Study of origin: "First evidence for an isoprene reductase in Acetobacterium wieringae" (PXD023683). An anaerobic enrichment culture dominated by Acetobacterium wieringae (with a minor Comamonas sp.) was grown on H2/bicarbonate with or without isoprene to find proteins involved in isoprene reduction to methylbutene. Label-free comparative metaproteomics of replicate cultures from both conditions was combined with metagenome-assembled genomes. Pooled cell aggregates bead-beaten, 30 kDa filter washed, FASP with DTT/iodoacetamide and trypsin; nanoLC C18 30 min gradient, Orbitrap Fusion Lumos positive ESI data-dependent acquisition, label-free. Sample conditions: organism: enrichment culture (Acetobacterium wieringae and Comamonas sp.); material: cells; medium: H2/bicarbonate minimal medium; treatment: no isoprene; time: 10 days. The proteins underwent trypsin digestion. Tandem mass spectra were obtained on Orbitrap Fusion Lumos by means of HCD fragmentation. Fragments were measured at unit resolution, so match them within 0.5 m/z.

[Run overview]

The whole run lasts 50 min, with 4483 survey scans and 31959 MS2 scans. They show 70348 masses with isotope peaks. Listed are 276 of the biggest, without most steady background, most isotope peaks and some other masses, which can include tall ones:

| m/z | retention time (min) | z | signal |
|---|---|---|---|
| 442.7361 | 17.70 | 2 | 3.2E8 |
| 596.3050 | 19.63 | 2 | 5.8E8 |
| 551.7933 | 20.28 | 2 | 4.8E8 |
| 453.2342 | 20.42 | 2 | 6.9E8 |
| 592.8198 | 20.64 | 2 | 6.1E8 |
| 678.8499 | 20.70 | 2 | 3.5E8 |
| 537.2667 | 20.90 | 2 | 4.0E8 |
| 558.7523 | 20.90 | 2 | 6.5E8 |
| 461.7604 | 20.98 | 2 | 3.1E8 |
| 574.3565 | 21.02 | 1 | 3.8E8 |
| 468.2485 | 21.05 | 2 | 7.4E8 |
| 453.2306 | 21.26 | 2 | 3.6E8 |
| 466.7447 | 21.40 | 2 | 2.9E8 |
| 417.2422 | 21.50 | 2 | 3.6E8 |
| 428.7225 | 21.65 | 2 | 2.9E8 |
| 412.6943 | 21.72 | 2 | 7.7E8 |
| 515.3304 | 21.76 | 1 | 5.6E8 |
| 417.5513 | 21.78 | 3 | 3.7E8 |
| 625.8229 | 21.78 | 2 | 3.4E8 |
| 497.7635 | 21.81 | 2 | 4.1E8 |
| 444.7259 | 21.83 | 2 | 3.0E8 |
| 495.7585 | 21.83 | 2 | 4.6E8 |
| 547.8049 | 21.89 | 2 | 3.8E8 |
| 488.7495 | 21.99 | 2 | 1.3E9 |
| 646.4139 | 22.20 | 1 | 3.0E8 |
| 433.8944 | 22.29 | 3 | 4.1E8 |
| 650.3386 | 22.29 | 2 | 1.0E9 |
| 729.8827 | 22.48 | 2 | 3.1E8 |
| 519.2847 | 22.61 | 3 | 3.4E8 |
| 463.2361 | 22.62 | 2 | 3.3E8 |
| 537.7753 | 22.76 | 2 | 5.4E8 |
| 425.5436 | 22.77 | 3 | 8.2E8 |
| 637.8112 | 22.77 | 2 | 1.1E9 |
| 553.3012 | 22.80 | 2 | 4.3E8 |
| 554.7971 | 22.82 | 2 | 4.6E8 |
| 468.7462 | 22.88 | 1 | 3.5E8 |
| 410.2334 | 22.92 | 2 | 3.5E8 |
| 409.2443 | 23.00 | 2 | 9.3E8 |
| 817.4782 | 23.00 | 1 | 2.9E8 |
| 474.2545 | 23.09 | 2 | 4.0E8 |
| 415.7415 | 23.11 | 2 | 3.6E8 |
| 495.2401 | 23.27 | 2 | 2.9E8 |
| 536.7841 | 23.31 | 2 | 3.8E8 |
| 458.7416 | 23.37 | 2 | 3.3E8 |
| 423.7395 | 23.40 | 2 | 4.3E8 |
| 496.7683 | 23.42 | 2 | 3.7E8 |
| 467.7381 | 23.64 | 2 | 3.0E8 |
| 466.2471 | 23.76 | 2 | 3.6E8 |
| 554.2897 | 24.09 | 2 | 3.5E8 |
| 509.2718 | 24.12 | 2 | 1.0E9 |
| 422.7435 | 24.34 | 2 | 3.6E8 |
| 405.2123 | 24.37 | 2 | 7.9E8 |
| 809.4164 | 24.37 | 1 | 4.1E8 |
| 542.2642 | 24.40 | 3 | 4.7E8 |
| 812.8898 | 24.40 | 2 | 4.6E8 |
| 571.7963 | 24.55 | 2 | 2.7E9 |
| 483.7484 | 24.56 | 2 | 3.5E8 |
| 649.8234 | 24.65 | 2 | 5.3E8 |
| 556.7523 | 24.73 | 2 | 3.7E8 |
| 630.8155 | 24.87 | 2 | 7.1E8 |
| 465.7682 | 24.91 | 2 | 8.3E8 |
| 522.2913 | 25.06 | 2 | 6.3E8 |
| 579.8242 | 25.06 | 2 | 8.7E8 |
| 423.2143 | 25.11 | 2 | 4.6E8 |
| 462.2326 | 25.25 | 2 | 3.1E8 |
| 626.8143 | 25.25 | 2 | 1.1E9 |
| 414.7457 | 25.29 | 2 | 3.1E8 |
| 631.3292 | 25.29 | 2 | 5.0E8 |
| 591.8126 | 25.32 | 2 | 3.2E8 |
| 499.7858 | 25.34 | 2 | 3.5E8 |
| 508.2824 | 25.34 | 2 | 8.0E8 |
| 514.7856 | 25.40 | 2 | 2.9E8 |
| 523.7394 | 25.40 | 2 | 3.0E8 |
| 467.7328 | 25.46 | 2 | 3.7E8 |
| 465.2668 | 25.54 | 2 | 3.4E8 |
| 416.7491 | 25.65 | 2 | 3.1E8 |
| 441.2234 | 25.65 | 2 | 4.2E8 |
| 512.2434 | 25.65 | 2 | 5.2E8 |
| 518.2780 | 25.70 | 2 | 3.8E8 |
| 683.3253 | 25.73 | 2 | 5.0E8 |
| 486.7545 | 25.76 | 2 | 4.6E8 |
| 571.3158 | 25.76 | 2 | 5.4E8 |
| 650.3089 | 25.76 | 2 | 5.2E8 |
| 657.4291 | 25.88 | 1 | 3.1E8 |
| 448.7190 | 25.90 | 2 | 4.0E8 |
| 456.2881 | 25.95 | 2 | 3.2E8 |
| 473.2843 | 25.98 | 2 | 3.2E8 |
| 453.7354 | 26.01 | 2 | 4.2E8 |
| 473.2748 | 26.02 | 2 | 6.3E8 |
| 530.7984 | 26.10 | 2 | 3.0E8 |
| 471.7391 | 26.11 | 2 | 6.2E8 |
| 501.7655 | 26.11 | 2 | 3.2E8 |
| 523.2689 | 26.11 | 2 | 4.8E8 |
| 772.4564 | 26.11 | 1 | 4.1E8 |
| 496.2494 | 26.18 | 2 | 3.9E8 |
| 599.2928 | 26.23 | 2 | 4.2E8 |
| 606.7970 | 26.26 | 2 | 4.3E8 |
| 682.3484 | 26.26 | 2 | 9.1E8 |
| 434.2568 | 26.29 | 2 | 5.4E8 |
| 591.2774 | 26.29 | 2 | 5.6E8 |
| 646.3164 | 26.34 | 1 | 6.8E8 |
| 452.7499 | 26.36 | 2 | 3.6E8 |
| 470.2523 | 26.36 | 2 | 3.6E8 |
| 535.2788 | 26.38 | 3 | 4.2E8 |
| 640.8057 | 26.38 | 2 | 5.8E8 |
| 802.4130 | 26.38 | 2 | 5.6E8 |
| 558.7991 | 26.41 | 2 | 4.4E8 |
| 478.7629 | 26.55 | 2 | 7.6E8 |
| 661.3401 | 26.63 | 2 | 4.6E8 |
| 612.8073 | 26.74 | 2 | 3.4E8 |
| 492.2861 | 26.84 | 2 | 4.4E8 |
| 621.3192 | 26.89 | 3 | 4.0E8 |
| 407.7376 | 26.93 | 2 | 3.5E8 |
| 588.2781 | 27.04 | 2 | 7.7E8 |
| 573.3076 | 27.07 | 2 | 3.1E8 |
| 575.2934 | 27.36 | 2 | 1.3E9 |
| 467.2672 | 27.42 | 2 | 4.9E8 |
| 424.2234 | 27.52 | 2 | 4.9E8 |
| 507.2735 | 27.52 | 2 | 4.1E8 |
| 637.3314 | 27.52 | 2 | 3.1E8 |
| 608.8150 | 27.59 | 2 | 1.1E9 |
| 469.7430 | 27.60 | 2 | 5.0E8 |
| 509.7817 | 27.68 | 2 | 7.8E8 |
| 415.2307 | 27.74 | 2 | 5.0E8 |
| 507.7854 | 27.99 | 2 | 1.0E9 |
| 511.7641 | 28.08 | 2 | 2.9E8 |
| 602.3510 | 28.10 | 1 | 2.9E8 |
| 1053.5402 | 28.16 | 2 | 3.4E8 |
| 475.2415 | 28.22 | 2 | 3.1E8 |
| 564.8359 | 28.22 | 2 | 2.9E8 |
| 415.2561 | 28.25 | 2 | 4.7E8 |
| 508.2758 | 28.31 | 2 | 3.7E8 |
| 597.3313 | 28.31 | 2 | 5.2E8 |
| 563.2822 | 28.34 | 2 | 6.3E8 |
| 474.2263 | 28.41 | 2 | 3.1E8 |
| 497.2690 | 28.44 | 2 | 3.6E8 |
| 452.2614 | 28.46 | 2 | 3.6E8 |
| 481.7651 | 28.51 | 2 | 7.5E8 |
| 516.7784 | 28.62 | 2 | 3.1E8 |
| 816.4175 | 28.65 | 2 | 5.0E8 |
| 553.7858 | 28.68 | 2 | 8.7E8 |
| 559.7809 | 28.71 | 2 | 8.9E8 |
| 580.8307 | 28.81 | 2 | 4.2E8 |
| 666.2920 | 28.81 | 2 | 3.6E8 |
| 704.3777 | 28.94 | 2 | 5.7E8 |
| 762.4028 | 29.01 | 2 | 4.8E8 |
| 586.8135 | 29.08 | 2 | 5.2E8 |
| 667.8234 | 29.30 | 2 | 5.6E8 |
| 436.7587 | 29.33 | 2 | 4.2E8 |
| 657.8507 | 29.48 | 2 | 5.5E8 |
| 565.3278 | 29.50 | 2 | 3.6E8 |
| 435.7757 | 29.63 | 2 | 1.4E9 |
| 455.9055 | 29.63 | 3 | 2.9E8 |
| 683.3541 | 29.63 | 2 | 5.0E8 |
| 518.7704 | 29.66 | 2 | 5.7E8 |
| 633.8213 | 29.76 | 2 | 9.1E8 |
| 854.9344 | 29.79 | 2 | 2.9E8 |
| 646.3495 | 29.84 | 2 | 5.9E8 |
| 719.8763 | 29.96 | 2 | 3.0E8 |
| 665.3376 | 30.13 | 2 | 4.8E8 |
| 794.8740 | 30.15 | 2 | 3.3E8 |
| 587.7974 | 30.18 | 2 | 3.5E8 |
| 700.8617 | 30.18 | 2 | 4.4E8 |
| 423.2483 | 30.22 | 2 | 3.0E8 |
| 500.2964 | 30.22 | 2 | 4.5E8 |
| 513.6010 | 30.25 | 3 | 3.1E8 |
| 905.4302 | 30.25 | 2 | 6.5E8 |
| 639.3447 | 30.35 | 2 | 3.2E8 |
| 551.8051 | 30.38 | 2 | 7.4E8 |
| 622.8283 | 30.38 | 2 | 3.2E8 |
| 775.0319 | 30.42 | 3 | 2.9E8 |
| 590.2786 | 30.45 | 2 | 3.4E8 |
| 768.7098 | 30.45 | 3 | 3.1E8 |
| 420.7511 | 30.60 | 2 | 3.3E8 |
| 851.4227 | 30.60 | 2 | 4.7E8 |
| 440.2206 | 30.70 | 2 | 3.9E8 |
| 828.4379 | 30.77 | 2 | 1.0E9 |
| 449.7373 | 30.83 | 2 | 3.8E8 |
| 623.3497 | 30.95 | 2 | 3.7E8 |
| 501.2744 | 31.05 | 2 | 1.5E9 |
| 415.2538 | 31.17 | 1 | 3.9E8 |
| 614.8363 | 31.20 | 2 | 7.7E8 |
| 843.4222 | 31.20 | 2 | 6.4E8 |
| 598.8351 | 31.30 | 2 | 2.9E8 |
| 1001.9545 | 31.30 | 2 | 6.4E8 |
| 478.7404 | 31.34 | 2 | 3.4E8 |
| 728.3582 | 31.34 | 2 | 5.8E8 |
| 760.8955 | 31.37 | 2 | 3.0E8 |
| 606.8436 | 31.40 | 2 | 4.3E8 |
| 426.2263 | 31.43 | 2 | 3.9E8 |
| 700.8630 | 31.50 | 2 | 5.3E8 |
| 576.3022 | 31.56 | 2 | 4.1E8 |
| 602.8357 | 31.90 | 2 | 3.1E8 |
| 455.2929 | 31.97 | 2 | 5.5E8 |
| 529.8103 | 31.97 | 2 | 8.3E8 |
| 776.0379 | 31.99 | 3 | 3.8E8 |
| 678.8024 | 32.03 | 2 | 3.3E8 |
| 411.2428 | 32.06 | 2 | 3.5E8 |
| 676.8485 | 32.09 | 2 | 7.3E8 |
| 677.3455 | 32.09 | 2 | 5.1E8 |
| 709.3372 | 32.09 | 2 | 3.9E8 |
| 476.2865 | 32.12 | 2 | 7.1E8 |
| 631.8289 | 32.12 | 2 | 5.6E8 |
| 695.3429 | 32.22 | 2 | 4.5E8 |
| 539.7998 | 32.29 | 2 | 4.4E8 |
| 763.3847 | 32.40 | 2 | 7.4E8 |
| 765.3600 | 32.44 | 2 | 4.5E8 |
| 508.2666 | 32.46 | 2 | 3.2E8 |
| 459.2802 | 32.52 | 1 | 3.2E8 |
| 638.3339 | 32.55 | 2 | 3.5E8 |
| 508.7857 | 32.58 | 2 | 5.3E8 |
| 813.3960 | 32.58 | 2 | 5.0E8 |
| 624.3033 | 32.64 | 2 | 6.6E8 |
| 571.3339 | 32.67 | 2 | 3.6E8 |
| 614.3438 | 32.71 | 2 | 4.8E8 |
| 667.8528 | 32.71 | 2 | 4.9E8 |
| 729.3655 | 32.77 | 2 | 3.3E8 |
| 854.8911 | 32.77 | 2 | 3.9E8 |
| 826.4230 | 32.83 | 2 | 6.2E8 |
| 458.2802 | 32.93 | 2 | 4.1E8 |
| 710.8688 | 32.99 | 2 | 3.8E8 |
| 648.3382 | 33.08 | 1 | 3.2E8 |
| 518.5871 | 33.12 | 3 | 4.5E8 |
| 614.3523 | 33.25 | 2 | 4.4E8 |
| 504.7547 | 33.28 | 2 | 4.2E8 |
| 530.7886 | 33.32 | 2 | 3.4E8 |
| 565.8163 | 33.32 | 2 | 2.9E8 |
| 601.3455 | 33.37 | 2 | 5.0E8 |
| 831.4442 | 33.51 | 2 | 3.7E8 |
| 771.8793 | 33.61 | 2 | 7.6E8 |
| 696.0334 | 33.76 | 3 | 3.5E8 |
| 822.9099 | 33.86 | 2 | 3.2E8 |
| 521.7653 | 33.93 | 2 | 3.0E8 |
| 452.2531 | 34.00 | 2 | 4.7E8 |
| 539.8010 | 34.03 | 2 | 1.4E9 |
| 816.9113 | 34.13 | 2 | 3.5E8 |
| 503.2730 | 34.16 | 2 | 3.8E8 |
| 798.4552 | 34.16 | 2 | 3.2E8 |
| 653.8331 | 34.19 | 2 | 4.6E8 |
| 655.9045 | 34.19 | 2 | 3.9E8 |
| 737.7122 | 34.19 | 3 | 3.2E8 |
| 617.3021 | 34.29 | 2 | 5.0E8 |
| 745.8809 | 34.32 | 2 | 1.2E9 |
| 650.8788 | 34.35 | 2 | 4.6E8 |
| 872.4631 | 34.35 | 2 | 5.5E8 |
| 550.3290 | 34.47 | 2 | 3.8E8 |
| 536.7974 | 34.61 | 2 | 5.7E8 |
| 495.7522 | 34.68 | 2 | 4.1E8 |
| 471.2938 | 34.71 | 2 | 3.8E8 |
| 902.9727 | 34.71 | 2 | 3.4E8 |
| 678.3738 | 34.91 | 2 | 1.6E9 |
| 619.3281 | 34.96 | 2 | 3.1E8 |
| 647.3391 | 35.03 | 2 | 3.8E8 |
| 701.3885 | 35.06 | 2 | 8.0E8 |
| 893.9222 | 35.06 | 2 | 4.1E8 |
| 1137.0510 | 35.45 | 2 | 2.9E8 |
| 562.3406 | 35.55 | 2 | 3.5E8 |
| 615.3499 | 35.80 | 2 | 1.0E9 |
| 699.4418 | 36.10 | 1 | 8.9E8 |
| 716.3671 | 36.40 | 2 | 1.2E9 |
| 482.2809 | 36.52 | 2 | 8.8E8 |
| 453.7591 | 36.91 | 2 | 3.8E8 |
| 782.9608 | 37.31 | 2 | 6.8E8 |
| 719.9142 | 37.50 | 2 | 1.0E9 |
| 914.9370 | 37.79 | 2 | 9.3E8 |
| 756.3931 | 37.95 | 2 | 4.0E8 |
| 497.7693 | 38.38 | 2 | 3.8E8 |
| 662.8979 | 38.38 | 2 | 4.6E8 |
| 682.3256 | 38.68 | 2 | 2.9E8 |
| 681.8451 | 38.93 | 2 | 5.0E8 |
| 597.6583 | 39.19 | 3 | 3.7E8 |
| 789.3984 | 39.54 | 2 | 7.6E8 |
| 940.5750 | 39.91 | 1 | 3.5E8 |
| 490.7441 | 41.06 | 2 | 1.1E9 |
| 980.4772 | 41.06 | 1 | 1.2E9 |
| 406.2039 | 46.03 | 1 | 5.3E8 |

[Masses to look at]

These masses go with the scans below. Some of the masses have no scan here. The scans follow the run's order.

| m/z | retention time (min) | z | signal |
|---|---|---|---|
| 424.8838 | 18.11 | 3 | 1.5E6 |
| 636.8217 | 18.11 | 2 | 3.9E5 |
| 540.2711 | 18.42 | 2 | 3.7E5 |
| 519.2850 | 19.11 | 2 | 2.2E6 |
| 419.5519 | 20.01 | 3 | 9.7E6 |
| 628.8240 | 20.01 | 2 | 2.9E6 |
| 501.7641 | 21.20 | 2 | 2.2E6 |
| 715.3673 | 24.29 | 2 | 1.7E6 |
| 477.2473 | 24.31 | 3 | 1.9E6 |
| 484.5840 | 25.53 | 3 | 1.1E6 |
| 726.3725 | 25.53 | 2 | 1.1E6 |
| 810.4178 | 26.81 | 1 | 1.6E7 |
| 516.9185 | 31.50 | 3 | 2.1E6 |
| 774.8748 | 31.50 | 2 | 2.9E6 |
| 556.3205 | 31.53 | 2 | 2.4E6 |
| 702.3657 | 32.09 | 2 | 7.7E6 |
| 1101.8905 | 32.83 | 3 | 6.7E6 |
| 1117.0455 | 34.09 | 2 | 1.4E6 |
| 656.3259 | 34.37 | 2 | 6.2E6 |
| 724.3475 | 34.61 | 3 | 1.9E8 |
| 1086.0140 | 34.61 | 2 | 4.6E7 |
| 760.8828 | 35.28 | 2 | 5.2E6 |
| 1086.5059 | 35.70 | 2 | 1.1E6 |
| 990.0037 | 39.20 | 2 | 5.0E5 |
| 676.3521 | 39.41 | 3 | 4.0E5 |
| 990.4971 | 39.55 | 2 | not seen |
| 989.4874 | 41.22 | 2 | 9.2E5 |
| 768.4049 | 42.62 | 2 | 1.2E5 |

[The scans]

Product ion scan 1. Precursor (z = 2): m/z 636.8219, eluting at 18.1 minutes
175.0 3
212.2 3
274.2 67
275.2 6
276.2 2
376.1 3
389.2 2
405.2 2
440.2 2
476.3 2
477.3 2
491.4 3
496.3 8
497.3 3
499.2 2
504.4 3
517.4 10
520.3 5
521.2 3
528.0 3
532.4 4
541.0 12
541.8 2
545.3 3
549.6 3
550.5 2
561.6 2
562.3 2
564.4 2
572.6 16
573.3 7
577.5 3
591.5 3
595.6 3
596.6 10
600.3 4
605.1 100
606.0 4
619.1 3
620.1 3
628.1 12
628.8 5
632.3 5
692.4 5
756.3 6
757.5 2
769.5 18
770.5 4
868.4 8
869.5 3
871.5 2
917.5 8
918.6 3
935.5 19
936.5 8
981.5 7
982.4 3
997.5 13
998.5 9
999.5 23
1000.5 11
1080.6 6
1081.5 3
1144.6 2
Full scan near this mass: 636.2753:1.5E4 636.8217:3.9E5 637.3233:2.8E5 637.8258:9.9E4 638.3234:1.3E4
Peptide call: KM[Oxidation]EVHDKDVR
Chance of being right: 99%
Interpreted peaks:
175.0,y1
274.2,y2
389.2,y3
405.2,b3
476.3,a4
504.4,b4
517.4,y4
541.0,b9-18^2+
572.6,y9^2+
628.1,precursor-18^2+
632.3,y5
756.3,b6
757.5,b6 iso1
769.5,y6
770.5,y6 iso1
868.4,y7
869.5,y7 iso1
981.5,b8-18
997.5,y8
998.5,y8 iso1
999.5,b8
1000.5,b8 iso1
1080.6,b9-18
1144.6,y9

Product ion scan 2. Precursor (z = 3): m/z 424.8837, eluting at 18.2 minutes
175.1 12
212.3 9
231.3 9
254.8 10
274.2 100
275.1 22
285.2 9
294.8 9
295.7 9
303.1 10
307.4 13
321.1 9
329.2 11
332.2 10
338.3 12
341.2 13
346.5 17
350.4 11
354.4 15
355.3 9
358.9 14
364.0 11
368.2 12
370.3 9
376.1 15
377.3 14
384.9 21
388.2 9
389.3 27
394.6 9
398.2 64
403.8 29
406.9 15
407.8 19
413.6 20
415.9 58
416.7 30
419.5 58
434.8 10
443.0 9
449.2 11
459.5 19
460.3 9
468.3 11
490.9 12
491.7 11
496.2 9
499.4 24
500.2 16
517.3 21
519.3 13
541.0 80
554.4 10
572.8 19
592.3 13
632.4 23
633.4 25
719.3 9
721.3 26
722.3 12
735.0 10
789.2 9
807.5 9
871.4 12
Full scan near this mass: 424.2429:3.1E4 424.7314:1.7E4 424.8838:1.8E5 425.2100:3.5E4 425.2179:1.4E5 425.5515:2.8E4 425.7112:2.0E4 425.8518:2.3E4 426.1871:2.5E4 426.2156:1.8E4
The same neutral mass as scan 1, in a different charge state and at about the same time. Recurring here: that scan's y1, y2, y3, y4, y5 and y9^2+.
Peptide call: KM[Oxidation]EVHDKDVR
Chance of being right: 99%
Interpreted peaks:
175.1,y1
274.2,y2
321.1,b5^2+
388.2,b3-17
389.3,y3
434.8,y7^2+
443.0,b7^2+
499.4,y8^2+ or y4-18
517.3,y4
541.0,b9-18^2+
572.8,y9^2+
632.4,y5

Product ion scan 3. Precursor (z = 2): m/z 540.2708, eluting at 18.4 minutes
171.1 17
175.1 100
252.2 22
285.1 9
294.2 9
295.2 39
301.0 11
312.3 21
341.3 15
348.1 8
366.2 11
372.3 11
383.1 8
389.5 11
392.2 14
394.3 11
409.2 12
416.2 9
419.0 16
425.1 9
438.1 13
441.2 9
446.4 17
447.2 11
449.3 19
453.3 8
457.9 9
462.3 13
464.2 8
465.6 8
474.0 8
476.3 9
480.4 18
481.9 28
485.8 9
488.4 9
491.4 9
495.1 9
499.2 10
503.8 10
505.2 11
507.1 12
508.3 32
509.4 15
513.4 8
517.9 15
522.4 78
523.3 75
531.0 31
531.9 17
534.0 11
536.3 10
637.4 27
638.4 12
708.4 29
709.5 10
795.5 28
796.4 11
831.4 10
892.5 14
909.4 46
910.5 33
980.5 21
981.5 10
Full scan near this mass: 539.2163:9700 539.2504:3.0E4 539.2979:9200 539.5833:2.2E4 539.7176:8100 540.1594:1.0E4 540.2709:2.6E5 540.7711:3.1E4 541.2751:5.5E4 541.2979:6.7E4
Peptide call: VANSATSGTSGK
Chance of being right: 99%
Interpreted peaks:
171.1,b2
285.1,b3
372.3,b4
392.2,y4
449.3,y5
531.0,precursor-18^2+
536.3,y6
637.4,y7
638.4,y7 iso1
708.4,y8
709.5,y8 iso1
795.5,y9
796.4,y9 iso1
892.5,y10-17
909.4,y10
910.5,y10 iso1
980.5,y11
981.5,y11 iso1

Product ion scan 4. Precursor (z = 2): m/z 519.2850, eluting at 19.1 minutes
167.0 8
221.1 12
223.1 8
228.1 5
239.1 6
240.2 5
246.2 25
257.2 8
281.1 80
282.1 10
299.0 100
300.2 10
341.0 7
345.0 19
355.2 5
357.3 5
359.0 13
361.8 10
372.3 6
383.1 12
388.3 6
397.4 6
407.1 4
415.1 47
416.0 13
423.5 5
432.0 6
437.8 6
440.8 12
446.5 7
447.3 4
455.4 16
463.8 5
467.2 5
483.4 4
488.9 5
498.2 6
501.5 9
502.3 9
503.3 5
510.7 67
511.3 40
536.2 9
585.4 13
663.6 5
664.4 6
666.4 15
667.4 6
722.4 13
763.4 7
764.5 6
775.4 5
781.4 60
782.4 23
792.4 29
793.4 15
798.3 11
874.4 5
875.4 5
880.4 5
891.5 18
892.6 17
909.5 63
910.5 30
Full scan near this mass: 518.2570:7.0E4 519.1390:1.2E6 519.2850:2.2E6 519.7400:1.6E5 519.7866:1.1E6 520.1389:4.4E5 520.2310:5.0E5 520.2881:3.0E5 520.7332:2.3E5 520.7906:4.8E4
Peptide call: KKDYQEVK
Chance of being right: 99%
Interpreted peaks:
228.1,y2-18
246.2,y2
257.2,b2
355.2,b3-17
357.3,y3-18
372.3,b3
455.4,y7^2+
510.7,precursor-18^2+
666.4,y5
667.4,y5 iso1
763.4,y6-18
775.4,b6-17
781.4,y6
782.4,y6 iso1
792.4,b6
793.4,b6 iso1
874.4,b7-17
891.5,b7
909.5,y7
910.5,y7 iso1

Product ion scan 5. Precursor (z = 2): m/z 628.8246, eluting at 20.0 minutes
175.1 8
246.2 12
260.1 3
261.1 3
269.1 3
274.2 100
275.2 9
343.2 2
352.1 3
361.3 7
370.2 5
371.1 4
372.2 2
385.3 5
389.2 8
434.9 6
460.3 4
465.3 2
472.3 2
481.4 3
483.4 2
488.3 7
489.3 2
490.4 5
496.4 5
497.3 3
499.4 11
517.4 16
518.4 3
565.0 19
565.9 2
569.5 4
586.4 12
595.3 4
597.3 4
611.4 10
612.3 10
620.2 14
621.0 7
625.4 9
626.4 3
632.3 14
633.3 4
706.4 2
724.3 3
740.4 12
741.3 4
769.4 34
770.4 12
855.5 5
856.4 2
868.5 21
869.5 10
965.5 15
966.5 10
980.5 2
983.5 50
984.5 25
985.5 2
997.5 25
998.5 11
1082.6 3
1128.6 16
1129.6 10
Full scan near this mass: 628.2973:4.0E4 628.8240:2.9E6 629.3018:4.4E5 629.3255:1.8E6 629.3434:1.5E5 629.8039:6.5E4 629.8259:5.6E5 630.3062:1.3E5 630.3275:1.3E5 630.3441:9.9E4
Compared with scan 1, this peptide measures about 15.99 Da lighter. Recurring here: scan 1's y1, y2, y4, y5, y6 and y8. Moved by the same mass, divided by the ion's charge: scan 1's b4 to 488.3, b6 to 740.4, b8 to 983.5, y9 to 1128.6, y9^2+ to 565.0.
Peptide call: KMEVHDKDVR
Chance of being right: 99%
Interpreted peaks:
175.1,y1
260.1,b2
274.2,y2
361.3,a3
385.3,y6^2+
389.2,y3 or b3
460.3,a4
488.3,b4
489.3,b4 iso1
499.4,y8^2+ or y4-18
517.4,y4
518.4,y4 iso1
565.0,y9^2+
625.4,b5
626.4,b5 iso1
632.3,y5
633.3,y5 iso1
740.4,b6
741.3,b6 iso1
769.4,y6
770.4,y6 iso1
868.5,y7 or b7
965.5,b8-18
980.5,y8-17
983.5,b8
984.5,b8 iso1
997.5,y8
998.5,y8 iso1
1082.6,b9
1128.6,y9
1129.6,y9 iso1

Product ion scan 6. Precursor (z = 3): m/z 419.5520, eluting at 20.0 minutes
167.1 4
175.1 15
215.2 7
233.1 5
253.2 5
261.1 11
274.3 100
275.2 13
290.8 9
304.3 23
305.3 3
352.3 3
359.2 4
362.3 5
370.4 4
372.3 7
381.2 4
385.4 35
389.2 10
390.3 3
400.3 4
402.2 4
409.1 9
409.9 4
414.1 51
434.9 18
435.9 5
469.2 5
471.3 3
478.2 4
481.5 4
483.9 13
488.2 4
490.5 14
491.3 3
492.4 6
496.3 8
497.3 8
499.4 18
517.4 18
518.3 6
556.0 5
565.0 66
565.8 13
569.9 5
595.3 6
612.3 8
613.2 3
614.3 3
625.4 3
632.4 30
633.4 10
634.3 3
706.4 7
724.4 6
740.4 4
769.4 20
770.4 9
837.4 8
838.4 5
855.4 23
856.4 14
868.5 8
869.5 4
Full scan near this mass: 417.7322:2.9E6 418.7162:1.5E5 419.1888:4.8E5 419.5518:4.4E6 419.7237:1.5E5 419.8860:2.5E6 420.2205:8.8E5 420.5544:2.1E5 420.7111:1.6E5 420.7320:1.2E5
The same neutral mass as scan 5, in a different charge state and at about the same time. The peaks in common include that scan's b6, y1, y2, y4, y5, y6, y6^2+ and y9^2+.
Peptide call: KMEVHDKDVR
Chance of being right: 99%
Interpreted peaks:
175.1,y1
274.3,y2
304.3,b5-18^2+
385.4,y6^2+
389.2,y3 or b3
434.9,y7^2+ or b7^2+
471.3,b4-17
488.2,b4
490.5,y8-18^2+
492.4,b8^2+
499.4,y8^2+
517.4,y4
518.3,y4 iso1
565.0,y9^2+
625.4,b5
632.4,y5
633.4,y5 iso1
740.4,b6
769.4,y6
770.4,y6 iso1
868.5,y7 or b7

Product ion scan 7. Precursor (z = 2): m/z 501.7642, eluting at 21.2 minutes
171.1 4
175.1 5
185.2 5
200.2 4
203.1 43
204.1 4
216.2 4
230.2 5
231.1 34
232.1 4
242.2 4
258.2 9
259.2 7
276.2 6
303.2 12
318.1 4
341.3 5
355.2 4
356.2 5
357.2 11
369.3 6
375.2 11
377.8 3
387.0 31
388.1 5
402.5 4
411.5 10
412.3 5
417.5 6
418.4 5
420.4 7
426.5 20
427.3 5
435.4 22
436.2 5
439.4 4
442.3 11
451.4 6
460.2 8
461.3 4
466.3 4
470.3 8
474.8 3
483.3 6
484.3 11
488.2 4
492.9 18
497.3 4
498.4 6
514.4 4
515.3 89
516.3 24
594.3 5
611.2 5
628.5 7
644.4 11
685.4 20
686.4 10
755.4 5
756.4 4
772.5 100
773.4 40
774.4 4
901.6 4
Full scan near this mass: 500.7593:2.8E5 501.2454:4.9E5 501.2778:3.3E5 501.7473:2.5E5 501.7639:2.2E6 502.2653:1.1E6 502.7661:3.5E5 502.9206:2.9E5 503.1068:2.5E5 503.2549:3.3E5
Peptide call: TESGIPDRK
Chance of being right: 99%
Interpreted peaks:
203.1,a2
231.1,b2
258.2,y4^2+
303.2,y2
318.1,b3
357.2,b4-18
375.2,b4
387.0,y7^2+
442.3,y8-18^2+
460.2,a5
470.3,b5-18
488.2,b5
492.9,precursor-18^2+
497.3,y4-18
498.4,y4-17
515.3,y4
516.3,y4 iso1
628.5,y5
685.4,y6
686.4,y6 iso1
755.4,y7-17
772.5,y7
773.4,y7 iso1
901.6,y8

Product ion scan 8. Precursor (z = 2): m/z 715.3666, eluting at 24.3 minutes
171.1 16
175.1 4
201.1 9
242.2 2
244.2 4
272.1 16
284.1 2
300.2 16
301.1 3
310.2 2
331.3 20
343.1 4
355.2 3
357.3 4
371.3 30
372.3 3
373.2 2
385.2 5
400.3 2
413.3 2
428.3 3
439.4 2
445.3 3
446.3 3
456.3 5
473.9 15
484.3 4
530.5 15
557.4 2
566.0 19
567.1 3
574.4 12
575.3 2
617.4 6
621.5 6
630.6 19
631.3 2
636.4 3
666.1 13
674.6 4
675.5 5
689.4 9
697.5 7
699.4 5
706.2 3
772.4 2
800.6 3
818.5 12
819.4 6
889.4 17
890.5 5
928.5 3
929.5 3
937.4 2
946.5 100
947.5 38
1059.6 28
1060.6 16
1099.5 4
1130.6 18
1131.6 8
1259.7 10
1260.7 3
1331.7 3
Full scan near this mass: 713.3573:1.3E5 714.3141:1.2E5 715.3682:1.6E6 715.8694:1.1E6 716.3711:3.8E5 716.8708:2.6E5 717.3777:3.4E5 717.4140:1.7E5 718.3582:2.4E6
Peptide call: VAEAIGAEDKDGVR
Chance of being right: 99%
Interpreted peaks:
171.1,b2
175.1,y1
272.1,a3
300.2,b3
331.3,y3
371.3,b4
372.3,b4 iso1
428.3,y4-18
445.3,y8^2+
446.3,y4
456.3,a5
473.9,y9^2+
484.3,b5
530.5,y10^2+
566.0,y11^2+
574.4,y5
575.3,y5 iso1
630.6,y12^2+
666.1,y13^2+
689.4,y6
818.5,y7
819.4,y7 iso1
889.4,y8
890.5,y8 iso1
928.5,y9-18
929.5,y9-17
946.5,y9
947.5,y9 iso1
1059.6,y10
1060.6,y10 iso1
1099.5,b11
1130.6,y11
1131.6,y11 iso1
1259.7,y12
1260.7,y12 iso1

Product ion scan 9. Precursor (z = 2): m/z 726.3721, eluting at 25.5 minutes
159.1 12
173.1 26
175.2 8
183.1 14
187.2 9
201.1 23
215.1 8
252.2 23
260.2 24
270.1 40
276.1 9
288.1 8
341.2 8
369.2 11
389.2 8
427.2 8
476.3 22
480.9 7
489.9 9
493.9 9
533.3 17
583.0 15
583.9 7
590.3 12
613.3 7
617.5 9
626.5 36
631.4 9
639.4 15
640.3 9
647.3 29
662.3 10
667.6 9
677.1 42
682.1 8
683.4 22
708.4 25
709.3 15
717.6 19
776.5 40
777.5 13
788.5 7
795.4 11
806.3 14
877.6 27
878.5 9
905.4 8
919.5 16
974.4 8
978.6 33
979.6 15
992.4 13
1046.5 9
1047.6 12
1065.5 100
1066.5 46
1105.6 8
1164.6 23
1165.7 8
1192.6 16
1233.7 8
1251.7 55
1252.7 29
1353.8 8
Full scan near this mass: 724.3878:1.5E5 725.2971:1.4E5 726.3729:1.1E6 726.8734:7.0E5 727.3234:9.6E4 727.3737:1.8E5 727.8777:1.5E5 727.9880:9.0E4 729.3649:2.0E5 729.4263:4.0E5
Peptide call: VTSVSTTHYSELK
Chance of being right: 99%
Interpreted peaks:
173.1,a2
201.1,b2
260.2,y2 or a3
270.1,b3-18
288.1,b3
369.2,b4-18
389.2,y3
476.3,y4
480.9,y8-18^2+
489.9,y8^2+
533.3,y9^2+
583.0,y10^2+
617.5,y11-18^2+
626.5,y11^2+
639.4,y5
677.1,y12^2+
717.6,precursor-18^2+
776.5,y6
777.5,y6 iso1
795.4,b8-18
877.6,y7
878.5,y7 iso1
978.6,y8
979.6,y8 iso1
1065.5,y9
1066.5,y9 iso1
1164.6,y10
1165.7,y10 iso1
1192.6,b11
1233.7,y11-18
1251.7,y11
1252.7,y11 iso1

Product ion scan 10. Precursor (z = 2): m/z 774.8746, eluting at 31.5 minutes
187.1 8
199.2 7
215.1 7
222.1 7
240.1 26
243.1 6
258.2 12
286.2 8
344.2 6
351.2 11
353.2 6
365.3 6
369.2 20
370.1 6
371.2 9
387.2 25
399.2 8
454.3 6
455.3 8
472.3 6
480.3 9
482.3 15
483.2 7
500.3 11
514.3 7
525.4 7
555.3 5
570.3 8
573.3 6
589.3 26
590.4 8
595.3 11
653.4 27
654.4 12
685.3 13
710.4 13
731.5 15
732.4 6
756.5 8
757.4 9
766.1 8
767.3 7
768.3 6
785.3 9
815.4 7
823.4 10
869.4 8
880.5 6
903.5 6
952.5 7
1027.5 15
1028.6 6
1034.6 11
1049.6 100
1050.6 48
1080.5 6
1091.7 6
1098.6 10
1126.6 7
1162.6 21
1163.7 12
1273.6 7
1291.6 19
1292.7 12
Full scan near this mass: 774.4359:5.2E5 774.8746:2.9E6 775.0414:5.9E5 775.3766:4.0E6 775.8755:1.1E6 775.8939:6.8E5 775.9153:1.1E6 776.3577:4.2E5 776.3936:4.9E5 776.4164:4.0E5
Peptide call: EKELPELDDDFAK
Chance of being right: 99%
Interpreted peaks:
240.1,b2-18
258.2,b2
365.3,y3
369.2,b3-18
387.2,b3
472.3,a4
480.3,y4
482.3,b4-18
500.3,b4
525.4,y9^2+
595.3,y5
710.4,y6 or y12^2+
766.1,precursor-18^2+
823.4,y7
952.5,y8
1049.6,y9
1050.6,y9 iso1
1162.6,y10
1163.7,y10 iso1
1273.6,y11-18
1291.6,y11
1292.7,y11 iso1

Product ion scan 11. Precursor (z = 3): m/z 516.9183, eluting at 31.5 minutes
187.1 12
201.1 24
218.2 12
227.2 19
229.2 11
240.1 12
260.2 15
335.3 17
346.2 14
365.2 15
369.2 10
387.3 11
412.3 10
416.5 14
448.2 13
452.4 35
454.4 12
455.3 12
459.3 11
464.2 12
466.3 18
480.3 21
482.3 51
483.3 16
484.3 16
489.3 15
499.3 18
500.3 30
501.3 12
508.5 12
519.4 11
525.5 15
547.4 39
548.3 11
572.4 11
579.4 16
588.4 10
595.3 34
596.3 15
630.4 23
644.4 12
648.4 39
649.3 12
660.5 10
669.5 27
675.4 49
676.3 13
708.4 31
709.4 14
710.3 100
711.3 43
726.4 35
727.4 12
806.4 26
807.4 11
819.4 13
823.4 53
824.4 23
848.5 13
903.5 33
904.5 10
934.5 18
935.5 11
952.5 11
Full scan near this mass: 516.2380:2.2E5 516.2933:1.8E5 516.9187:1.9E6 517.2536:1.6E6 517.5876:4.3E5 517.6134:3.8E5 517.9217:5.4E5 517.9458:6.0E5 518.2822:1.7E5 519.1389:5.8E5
The same neutral mass as scan 10, in a different charge state and at about the same time. The peaks in common include scan 10's b3, b4, y3, y4, y5, y7, y8 and y9^2+.
Peptide call: EKELPELDDDFAK
Chance of being right: 99%
Interpreted peaks:
201.1,y2-17
218.2,y2
240.1,b2-18
365.2,y3
369.2,b3-18
387.3,b3
412.3,y7^2+
480.3,y4
482.3,b4-18
500.3,b4
501.3,b4 iso1
525.5,y9^2+
579.4,b5-18
595.3,y5
596.3,y5 iso1
708.4,b6-18
709.4,b6-18 iso1
710.3,y6 or y12^2+
726.4,b6
727.4,b6 iso1
806.4,y7-17
807.4,y7-17 iso1
823.4,y7
824.4,y7 iso1
952.5,y8

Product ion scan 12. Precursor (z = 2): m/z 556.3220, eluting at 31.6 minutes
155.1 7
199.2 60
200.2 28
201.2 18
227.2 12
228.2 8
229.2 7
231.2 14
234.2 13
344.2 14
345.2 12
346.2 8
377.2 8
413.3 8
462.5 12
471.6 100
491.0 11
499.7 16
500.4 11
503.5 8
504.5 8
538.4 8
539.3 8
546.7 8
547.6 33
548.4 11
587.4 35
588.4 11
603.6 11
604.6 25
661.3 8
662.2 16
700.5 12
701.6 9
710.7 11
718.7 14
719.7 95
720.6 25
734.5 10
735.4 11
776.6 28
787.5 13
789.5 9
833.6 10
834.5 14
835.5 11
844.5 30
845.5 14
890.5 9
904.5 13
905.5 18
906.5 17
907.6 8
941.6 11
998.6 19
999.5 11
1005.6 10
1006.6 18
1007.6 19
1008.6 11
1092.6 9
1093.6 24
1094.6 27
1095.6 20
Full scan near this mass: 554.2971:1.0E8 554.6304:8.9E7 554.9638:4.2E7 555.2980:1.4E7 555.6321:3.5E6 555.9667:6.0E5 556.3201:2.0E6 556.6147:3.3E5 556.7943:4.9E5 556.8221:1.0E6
Peptide call: IGPGSLPITEK
Chance of being right: 95%
Interpreted peaks:
377.2,y3
471.6,y9^2+
547.6,precursor-18^2+
587.4,y5
588.4,y5 iso1
700.5,y6
735.4,b8
787.5,y7
844.5,y8
845.5,y8 iso1
941.6,y9
998.6,y10
999.5,y10 iso1

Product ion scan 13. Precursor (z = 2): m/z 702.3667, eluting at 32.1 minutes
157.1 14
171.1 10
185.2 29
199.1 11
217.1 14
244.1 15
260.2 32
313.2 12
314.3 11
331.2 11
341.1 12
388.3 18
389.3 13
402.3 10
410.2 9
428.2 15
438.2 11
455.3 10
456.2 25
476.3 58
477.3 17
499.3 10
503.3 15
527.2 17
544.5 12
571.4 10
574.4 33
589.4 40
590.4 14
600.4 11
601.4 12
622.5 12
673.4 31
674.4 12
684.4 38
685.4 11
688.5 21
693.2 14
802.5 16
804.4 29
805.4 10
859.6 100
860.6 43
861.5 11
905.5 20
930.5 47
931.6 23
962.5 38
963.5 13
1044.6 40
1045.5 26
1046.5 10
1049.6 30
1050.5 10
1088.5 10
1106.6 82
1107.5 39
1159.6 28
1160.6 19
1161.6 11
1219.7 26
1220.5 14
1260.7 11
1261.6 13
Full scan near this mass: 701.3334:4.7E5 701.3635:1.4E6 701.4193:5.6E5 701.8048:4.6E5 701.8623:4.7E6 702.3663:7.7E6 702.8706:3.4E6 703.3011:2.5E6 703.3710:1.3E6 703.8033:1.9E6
Peptide call: IALGSGTMVADVNR
Chance of being right: 99%
Interpreted peaks:
185.2,b2
388.3,y3
499.3,b6
503.3,y4
574.4,y5
600.4,b7
673.4,y6
674.4,y6 iso1
802.5,a9
804.4,y7
805.4,y7 iso1
905.5,y8
962.5,y9
963.5,y9 iso1
1049.6,y10
1050.5,y10 iso1
1088.5,y11-18
1106.6,y11
1107.5,y11 iso1
1219.7,y12
1220.5,y12 iso1

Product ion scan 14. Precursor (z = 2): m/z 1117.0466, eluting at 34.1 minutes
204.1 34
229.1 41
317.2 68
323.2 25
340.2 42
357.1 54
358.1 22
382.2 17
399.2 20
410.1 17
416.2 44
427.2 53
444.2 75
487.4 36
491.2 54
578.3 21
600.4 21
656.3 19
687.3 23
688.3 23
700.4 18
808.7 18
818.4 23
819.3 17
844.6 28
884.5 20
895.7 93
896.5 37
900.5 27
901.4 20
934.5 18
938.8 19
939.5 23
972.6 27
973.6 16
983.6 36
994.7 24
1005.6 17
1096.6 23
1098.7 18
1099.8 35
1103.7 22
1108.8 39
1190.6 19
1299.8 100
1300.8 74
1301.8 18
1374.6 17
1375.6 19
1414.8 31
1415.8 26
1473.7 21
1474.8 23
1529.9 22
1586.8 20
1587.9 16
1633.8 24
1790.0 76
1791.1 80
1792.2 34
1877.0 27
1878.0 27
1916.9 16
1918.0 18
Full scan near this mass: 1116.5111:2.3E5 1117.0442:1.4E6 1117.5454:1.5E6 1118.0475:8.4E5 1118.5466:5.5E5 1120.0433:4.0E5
Peptide call: NNQSPYDDPVMKEDIAVLGK
Chance of being right: 99%
Interpreted peaks:
204.1,y2
229.1,b2
317.2,y3
340.2,b3-17
357.1,b3
399.2,y4-17
416.2,y4
427.2,b4-17
444.2,b4
487.4,y5
600.4,y6
687.3,b6-17
819.3,b7
844.6,y8
895.7,y16^2+
934.5,b8
939.5,y17^2+
972.6,y9
973.6,y9 iso1
1103.7,y10
1299.8,y12
1300.8,y12 iso1
1414.8,y13
1415.8,y13 iso1
1529.9,y14
1633.8,b14
1790.0,y16
1791.1,y16 iso1
1877.0,y17
1878.0,y17 iso1
1916.9,b17
1918.0,b17 iso1

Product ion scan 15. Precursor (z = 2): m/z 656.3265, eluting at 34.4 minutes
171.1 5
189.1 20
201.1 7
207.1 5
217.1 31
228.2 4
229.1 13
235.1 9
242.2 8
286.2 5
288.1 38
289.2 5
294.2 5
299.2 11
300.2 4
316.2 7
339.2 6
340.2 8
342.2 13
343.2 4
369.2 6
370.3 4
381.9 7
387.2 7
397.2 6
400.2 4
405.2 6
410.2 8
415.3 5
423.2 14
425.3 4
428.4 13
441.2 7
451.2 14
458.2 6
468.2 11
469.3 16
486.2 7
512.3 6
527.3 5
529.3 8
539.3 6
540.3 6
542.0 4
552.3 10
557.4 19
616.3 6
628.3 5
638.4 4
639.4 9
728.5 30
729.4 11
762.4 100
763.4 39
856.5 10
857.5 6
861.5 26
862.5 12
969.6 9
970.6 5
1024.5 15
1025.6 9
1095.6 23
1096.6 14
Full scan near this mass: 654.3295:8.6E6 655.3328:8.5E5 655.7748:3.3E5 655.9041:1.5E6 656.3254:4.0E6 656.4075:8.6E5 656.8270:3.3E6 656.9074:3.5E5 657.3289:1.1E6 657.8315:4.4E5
Peptide call: SEAYVPIEEFK
Chance of being right: 99%
Interpreted peaks:
189.1,a2
217.1,b2
288.1,b3
294.2,y2
405.2,y3-18
423.2,y3
451.2,b4
552.3,y4
762.4,y6
763.4,y6 iso1
861.5,y7
862.5,y7 iso1
1024.5,y8
1025.6,y8 iso1
1095.6,y9
1096.6,y9 iso1

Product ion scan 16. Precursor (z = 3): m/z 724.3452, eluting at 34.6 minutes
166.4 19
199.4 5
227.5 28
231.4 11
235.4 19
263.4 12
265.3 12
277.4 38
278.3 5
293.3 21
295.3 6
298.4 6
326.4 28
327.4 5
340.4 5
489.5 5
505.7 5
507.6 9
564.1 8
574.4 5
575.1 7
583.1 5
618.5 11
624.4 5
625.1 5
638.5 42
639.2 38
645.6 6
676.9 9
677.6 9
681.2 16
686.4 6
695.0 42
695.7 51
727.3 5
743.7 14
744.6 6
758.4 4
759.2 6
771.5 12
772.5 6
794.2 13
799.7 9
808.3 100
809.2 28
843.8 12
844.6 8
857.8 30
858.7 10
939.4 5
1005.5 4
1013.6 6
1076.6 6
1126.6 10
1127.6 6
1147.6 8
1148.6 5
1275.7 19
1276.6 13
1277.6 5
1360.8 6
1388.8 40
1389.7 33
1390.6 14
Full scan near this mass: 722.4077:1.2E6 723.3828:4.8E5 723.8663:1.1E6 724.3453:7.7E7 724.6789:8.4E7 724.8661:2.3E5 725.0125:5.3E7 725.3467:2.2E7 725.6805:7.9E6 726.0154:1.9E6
Peptide call: VYAGNEHPHAAQLPEVYEF
Chance of being right: 99%
Interpreted peaks:
263.4,b2
295.3,y2
574.4,b11^2+
638.5,b12^2+
686.4,y5
695.0,b13^2+
743.7,b14^2+
771.5,b7
772.5,b7 iso1
808.3,b15^2+
857.8,b16^2+
939.4,b17^2+
1005.5,b9
1076.6,b10
1147.6,b11
1148.6,b11 iso1
1275.7,b12
1276.6,b12 iso1
1388.8,b13
1389.7,b13 iso1

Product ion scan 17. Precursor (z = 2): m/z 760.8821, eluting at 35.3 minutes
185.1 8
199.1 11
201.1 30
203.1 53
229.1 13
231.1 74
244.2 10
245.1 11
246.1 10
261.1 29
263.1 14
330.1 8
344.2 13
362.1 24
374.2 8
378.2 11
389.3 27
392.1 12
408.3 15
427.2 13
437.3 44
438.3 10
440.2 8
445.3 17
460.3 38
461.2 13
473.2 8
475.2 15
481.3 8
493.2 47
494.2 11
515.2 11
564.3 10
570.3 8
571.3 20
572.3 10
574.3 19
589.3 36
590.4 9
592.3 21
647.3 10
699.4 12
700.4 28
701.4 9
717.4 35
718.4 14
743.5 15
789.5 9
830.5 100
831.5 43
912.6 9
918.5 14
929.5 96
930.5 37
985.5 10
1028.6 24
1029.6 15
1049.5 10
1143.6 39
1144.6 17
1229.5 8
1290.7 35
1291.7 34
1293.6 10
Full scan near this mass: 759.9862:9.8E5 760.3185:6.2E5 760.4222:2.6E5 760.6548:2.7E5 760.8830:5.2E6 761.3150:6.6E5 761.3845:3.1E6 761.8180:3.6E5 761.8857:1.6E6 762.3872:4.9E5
Peptide call: TEFDVVLQEAGANK
Chance of being right: 99%
Interpreted peaks:
203.1,a2
231.1,b2
244.2,y2-17
261.1,y2
378.2,b3
389.3,y4
460.3,y5
461.2,y5 iso1
475.2,b4-18
493.2,b4
494.2,b4 iso1
564.3,a5
571.3,y6-18
574.3,b5-18
589.3,y6
590.4,y6 iso1
592.3,b5
699.4,y7-18
700.4,y7-17
701.4,y7-17 iso1
717.4,y7
718.4,y7 iso1
830.5,y8
831.5,y8 iso1
912.6,y9-17
929.5,y9
930.5,y9 iso1
1028.6,y10
1029.6,y10 iso1
1143.6,y11
1144.6,y11 iso1
1290.7,y12
1291.7,y12 iso1

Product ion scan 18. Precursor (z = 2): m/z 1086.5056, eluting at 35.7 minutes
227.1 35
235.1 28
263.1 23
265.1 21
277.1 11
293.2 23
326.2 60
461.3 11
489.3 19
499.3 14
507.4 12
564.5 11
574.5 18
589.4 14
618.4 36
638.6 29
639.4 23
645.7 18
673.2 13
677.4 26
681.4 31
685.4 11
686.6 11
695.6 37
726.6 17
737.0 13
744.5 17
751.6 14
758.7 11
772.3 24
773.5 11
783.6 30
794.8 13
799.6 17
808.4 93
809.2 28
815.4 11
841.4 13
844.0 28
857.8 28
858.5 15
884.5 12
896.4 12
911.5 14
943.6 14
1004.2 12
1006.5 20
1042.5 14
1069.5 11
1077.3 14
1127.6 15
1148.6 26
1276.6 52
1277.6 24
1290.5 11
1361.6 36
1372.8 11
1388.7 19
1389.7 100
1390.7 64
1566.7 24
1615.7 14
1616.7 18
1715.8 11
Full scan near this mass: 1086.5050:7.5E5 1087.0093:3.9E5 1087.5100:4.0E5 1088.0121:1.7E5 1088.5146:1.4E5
Peptide call: VYAGN[Deamidated]EHPHAAQLPEVYEF
Chance of being right: 90%
Interpreted peaks:
235.1,a2
263.1,b2
277.1,y2-18
489.3,b5-17
618.4,b6-17
695.6,b13^2+
772.3,b7
808.4,b15^2+
841.4,a8
896.4,y7
1004.2,b18^2+
1006.5,b9
1148.6,b11
1276.6,b12
1277.6,b12 iso1
1361.6,a13
1372.8,b13-17
1389.7,b13
1390.7,b13 iso1
1615.7,b15

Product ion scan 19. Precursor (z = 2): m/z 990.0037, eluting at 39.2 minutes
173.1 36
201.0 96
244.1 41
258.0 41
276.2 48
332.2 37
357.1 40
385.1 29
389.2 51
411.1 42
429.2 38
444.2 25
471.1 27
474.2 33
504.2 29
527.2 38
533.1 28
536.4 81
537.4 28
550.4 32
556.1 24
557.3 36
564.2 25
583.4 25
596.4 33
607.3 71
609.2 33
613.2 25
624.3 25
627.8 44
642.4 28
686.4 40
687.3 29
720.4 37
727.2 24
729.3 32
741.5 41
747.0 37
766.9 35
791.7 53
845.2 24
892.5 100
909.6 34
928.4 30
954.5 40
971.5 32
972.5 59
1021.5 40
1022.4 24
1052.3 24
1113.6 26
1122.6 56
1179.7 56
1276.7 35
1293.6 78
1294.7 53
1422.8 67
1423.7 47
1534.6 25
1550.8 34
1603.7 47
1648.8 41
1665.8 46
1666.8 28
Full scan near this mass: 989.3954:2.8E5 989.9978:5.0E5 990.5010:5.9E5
Peptide call: SLIDQENGTETALAFIEK
Chance of being right: 99%
Interpreted peaks:
173.1,a2
201.0,b2
276.2,y2
389.2,y3
429.2,b4
536.4,y4
537.4,y4 iso1
557.3,b5
607.3,y5
686.4,b6
720.4,y6
791.7,y7
892.5,y8
1021.5,y9
1022.4,y9 iso1
1122.6,y10
1179.7,y11
1293.6,y12
1294.7,y12 iso1
1422.8,y13
1423.7,y13 iso1
1550.8,y14
1665.8,y15
1666.8,y15 iso1

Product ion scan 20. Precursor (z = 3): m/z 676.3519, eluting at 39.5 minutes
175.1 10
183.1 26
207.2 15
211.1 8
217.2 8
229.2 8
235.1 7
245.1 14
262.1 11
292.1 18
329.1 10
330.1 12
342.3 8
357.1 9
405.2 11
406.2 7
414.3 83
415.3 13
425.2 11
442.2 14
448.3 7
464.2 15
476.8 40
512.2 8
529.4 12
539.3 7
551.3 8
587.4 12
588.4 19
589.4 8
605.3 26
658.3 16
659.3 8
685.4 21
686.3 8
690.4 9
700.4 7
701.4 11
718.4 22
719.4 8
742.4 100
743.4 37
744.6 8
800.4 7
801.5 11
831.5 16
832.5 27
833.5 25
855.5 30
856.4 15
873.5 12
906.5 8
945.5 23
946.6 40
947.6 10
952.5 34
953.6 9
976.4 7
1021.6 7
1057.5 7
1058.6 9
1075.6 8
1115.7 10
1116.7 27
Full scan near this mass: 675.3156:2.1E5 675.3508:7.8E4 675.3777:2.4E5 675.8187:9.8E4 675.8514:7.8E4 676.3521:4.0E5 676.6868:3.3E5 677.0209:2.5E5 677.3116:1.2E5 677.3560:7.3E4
Peptide call: QAELYLLDEPIGGVDPAAR
Chance of being right: 99%
Interpreted peaks:
175.1,y1
183.1,b2-17
229.2,y2-17
329.1,b3
414.3,y4
415.3,y4 iso1
425.2,b4-17
442.2,b4
476.8,y10^2+
529.4,y5
605.3,b5
685.4,y7
686.3,y7 iso1
690.4,a6
701.4,b6-17
718.4,b6
719.4,b6 iso1
742.4,y8
743.4,y8 iso1
831.5,b7
855.5,y9
856.4,y9 iso1
946.6,b8
947.6,b8 iso1
952.5,y10
953.6,y10 iso1
1057.5,b9-18
1058.6,b9-17
1075.6,b9

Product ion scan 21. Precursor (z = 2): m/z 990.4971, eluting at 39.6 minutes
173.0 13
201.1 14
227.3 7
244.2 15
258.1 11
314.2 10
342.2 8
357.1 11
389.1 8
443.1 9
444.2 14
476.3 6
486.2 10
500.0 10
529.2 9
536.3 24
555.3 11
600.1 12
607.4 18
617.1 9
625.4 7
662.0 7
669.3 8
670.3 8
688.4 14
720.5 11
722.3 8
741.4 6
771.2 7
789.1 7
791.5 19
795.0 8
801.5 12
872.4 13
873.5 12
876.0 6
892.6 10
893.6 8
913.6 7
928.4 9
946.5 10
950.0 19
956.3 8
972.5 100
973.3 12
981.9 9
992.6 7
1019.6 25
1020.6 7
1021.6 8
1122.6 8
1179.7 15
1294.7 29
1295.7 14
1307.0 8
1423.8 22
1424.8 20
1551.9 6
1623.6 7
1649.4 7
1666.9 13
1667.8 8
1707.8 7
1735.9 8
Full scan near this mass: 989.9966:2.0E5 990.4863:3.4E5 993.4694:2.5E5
Against scan 19, this peptide measures about 0.99 Da heavier. The peaks in common include that scan's y4, y5, y6, y7, y8, y9, y10 and y11.
Peptide call: SLIDQEN[Deamidated]GTETALAFIEK
Chance of being right: 98%
Interpreted peaks:
201.1,b2
258.1,y2-18
314.2,b3
536.3,y4
607.4,y5
669.3,b6-17
720.5,y6
791.5,y7
801.5,b7
892.6,y8
1021.6,y9
1122.6,y10
1179.7,y11
1294.7,y12
1295.7,y12 iso1
1423.8,y13
1424.8,y13 iso1
1551.9,y14
1666.9,y15
1667.8,y15 iso1

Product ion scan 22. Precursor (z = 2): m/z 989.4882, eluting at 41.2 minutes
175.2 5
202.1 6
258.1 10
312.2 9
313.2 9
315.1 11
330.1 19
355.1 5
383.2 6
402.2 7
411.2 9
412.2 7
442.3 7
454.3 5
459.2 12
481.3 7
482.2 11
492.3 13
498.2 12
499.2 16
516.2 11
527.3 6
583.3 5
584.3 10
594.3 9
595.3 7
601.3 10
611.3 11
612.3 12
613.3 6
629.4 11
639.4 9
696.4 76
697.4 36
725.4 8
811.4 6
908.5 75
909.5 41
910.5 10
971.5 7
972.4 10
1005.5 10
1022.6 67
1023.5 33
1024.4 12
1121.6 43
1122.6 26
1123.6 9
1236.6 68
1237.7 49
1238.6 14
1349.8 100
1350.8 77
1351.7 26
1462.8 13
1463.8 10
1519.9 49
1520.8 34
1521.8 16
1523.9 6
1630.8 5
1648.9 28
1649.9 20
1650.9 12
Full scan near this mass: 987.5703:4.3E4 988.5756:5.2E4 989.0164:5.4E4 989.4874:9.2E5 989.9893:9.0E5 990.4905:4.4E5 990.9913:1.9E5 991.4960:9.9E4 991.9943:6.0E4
Peptide call: NSQEGILDVNPDGFGFLR
Chance of being right: 99%
Interpreted peaks:
175.2,y1
202.1,b2
312.2,b3-18
330.1,b3
442.3,b4-17
459.2,b4
492.3,y4
498.2,b5-18
499.2,b5-17
516.2,b5
601.3,a6
611.3,b6-18
612.3,b6-17
613.3,b6-17 iso1
629.4,b6
639.4,y5
696.4,y6
697.4,y6 iso1
725.4,b7-17
811.4,y7
908.5,y8
909.5,y8 iso1
1005.5,y9-17
1022.6,y9
1023.5,y9 iso1
1121.6,y10
1122.6,y10 iso1
1236.6,y11
1237.7,y11 iso1
1349.8,y12
1350.8,y12 iso1
1462.8,y13
1463.8,y13 iso1
1519.9,y14
1520.8,y14 iso1
1630.8,y15-18
1648.9,y15
1649.9,y15 iso1

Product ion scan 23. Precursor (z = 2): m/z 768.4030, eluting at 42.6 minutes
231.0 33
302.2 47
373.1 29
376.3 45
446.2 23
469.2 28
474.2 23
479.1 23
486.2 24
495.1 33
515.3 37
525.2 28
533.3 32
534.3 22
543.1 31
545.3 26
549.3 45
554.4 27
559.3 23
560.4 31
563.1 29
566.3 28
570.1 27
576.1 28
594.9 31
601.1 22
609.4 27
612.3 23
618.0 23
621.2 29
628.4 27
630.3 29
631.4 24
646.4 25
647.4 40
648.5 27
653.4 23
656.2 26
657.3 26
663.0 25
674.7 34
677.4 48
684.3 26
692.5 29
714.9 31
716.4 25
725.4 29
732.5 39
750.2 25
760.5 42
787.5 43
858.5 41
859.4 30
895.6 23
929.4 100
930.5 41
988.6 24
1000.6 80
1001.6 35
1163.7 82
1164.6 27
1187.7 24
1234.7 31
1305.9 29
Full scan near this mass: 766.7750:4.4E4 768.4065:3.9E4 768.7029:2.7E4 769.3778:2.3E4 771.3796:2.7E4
Peptide call: TEAAYAAAIESLLGR
Chance of being right: 99%
Interpreted peaks:
231.0,b2
302.2,b3
373.1,b4
545.3,y5
618.0,y12^2+
653.4,y13^2+
657.3,y6-17
787.5,y7
858.5,y8
929.4,y9
930.5,y9 iso1
1000.6,y10
1001.6,y10 iso1
1163.7,y11
1164.6,y11 iso1
1234.7,y12
1305.9,y13

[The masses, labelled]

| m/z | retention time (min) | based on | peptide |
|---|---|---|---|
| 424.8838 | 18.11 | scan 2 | KM[Oxidation]EVHDKDVR |
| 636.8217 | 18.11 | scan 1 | KM[Oxidation]EVHDKDVR |
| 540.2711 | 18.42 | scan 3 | VANSATSGTSGK |
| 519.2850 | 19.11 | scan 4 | KKDYQEVK |
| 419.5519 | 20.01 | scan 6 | KMEVHDKDVR |
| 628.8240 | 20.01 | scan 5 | KMEVHDKDVR |
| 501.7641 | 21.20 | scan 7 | TESGIPDRK |
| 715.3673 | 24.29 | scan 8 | VAEAIGAEDKDGVR |
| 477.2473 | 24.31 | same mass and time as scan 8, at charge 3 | VAEAIGAEDKDGVR |
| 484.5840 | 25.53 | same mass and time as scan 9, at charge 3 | VTSVSTTHYSELK |
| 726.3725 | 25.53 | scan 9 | VTSVSTTHYSELK |
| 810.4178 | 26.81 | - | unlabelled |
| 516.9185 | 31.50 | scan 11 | EKELPELDDDFAK |
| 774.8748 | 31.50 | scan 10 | EKELPELDDDFAK |
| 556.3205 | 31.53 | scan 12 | IGPGSLPITEK |
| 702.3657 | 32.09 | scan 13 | IALGSGTMVADVNR |
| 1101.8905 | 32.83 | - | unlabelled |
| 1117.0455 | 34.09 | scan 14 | NNQSPYDDPVMKEDIAVLGK |
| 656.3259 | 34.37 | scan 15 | SEAYVPIEEFK |
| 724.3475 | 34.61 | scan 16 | VYAGNEHPHAAQLPEVYEF |
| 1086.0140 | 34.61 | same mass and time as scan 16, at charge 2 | VYAGNEHPHAAQLPEVYEF |
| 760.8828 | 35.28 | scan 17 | TEFDVVLQEAGANK |
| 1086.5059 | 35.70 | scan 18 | VYAGN[Deamidated]EHPHAAQLPEVYEF |
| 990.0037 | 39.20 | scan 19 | SLIDQENGTETALAFIEK |
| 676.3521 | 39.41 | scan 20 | QAELYLLDEPIGGVDPAAR |
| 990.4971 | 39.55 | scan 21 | SLIDQEN[Deamidated]GTETALAFIEK |
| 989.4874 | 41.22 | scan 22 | NSQEGILDVNPDGFGFLR |
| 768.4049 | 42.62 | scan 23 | TEAAYAAAIESLLGR |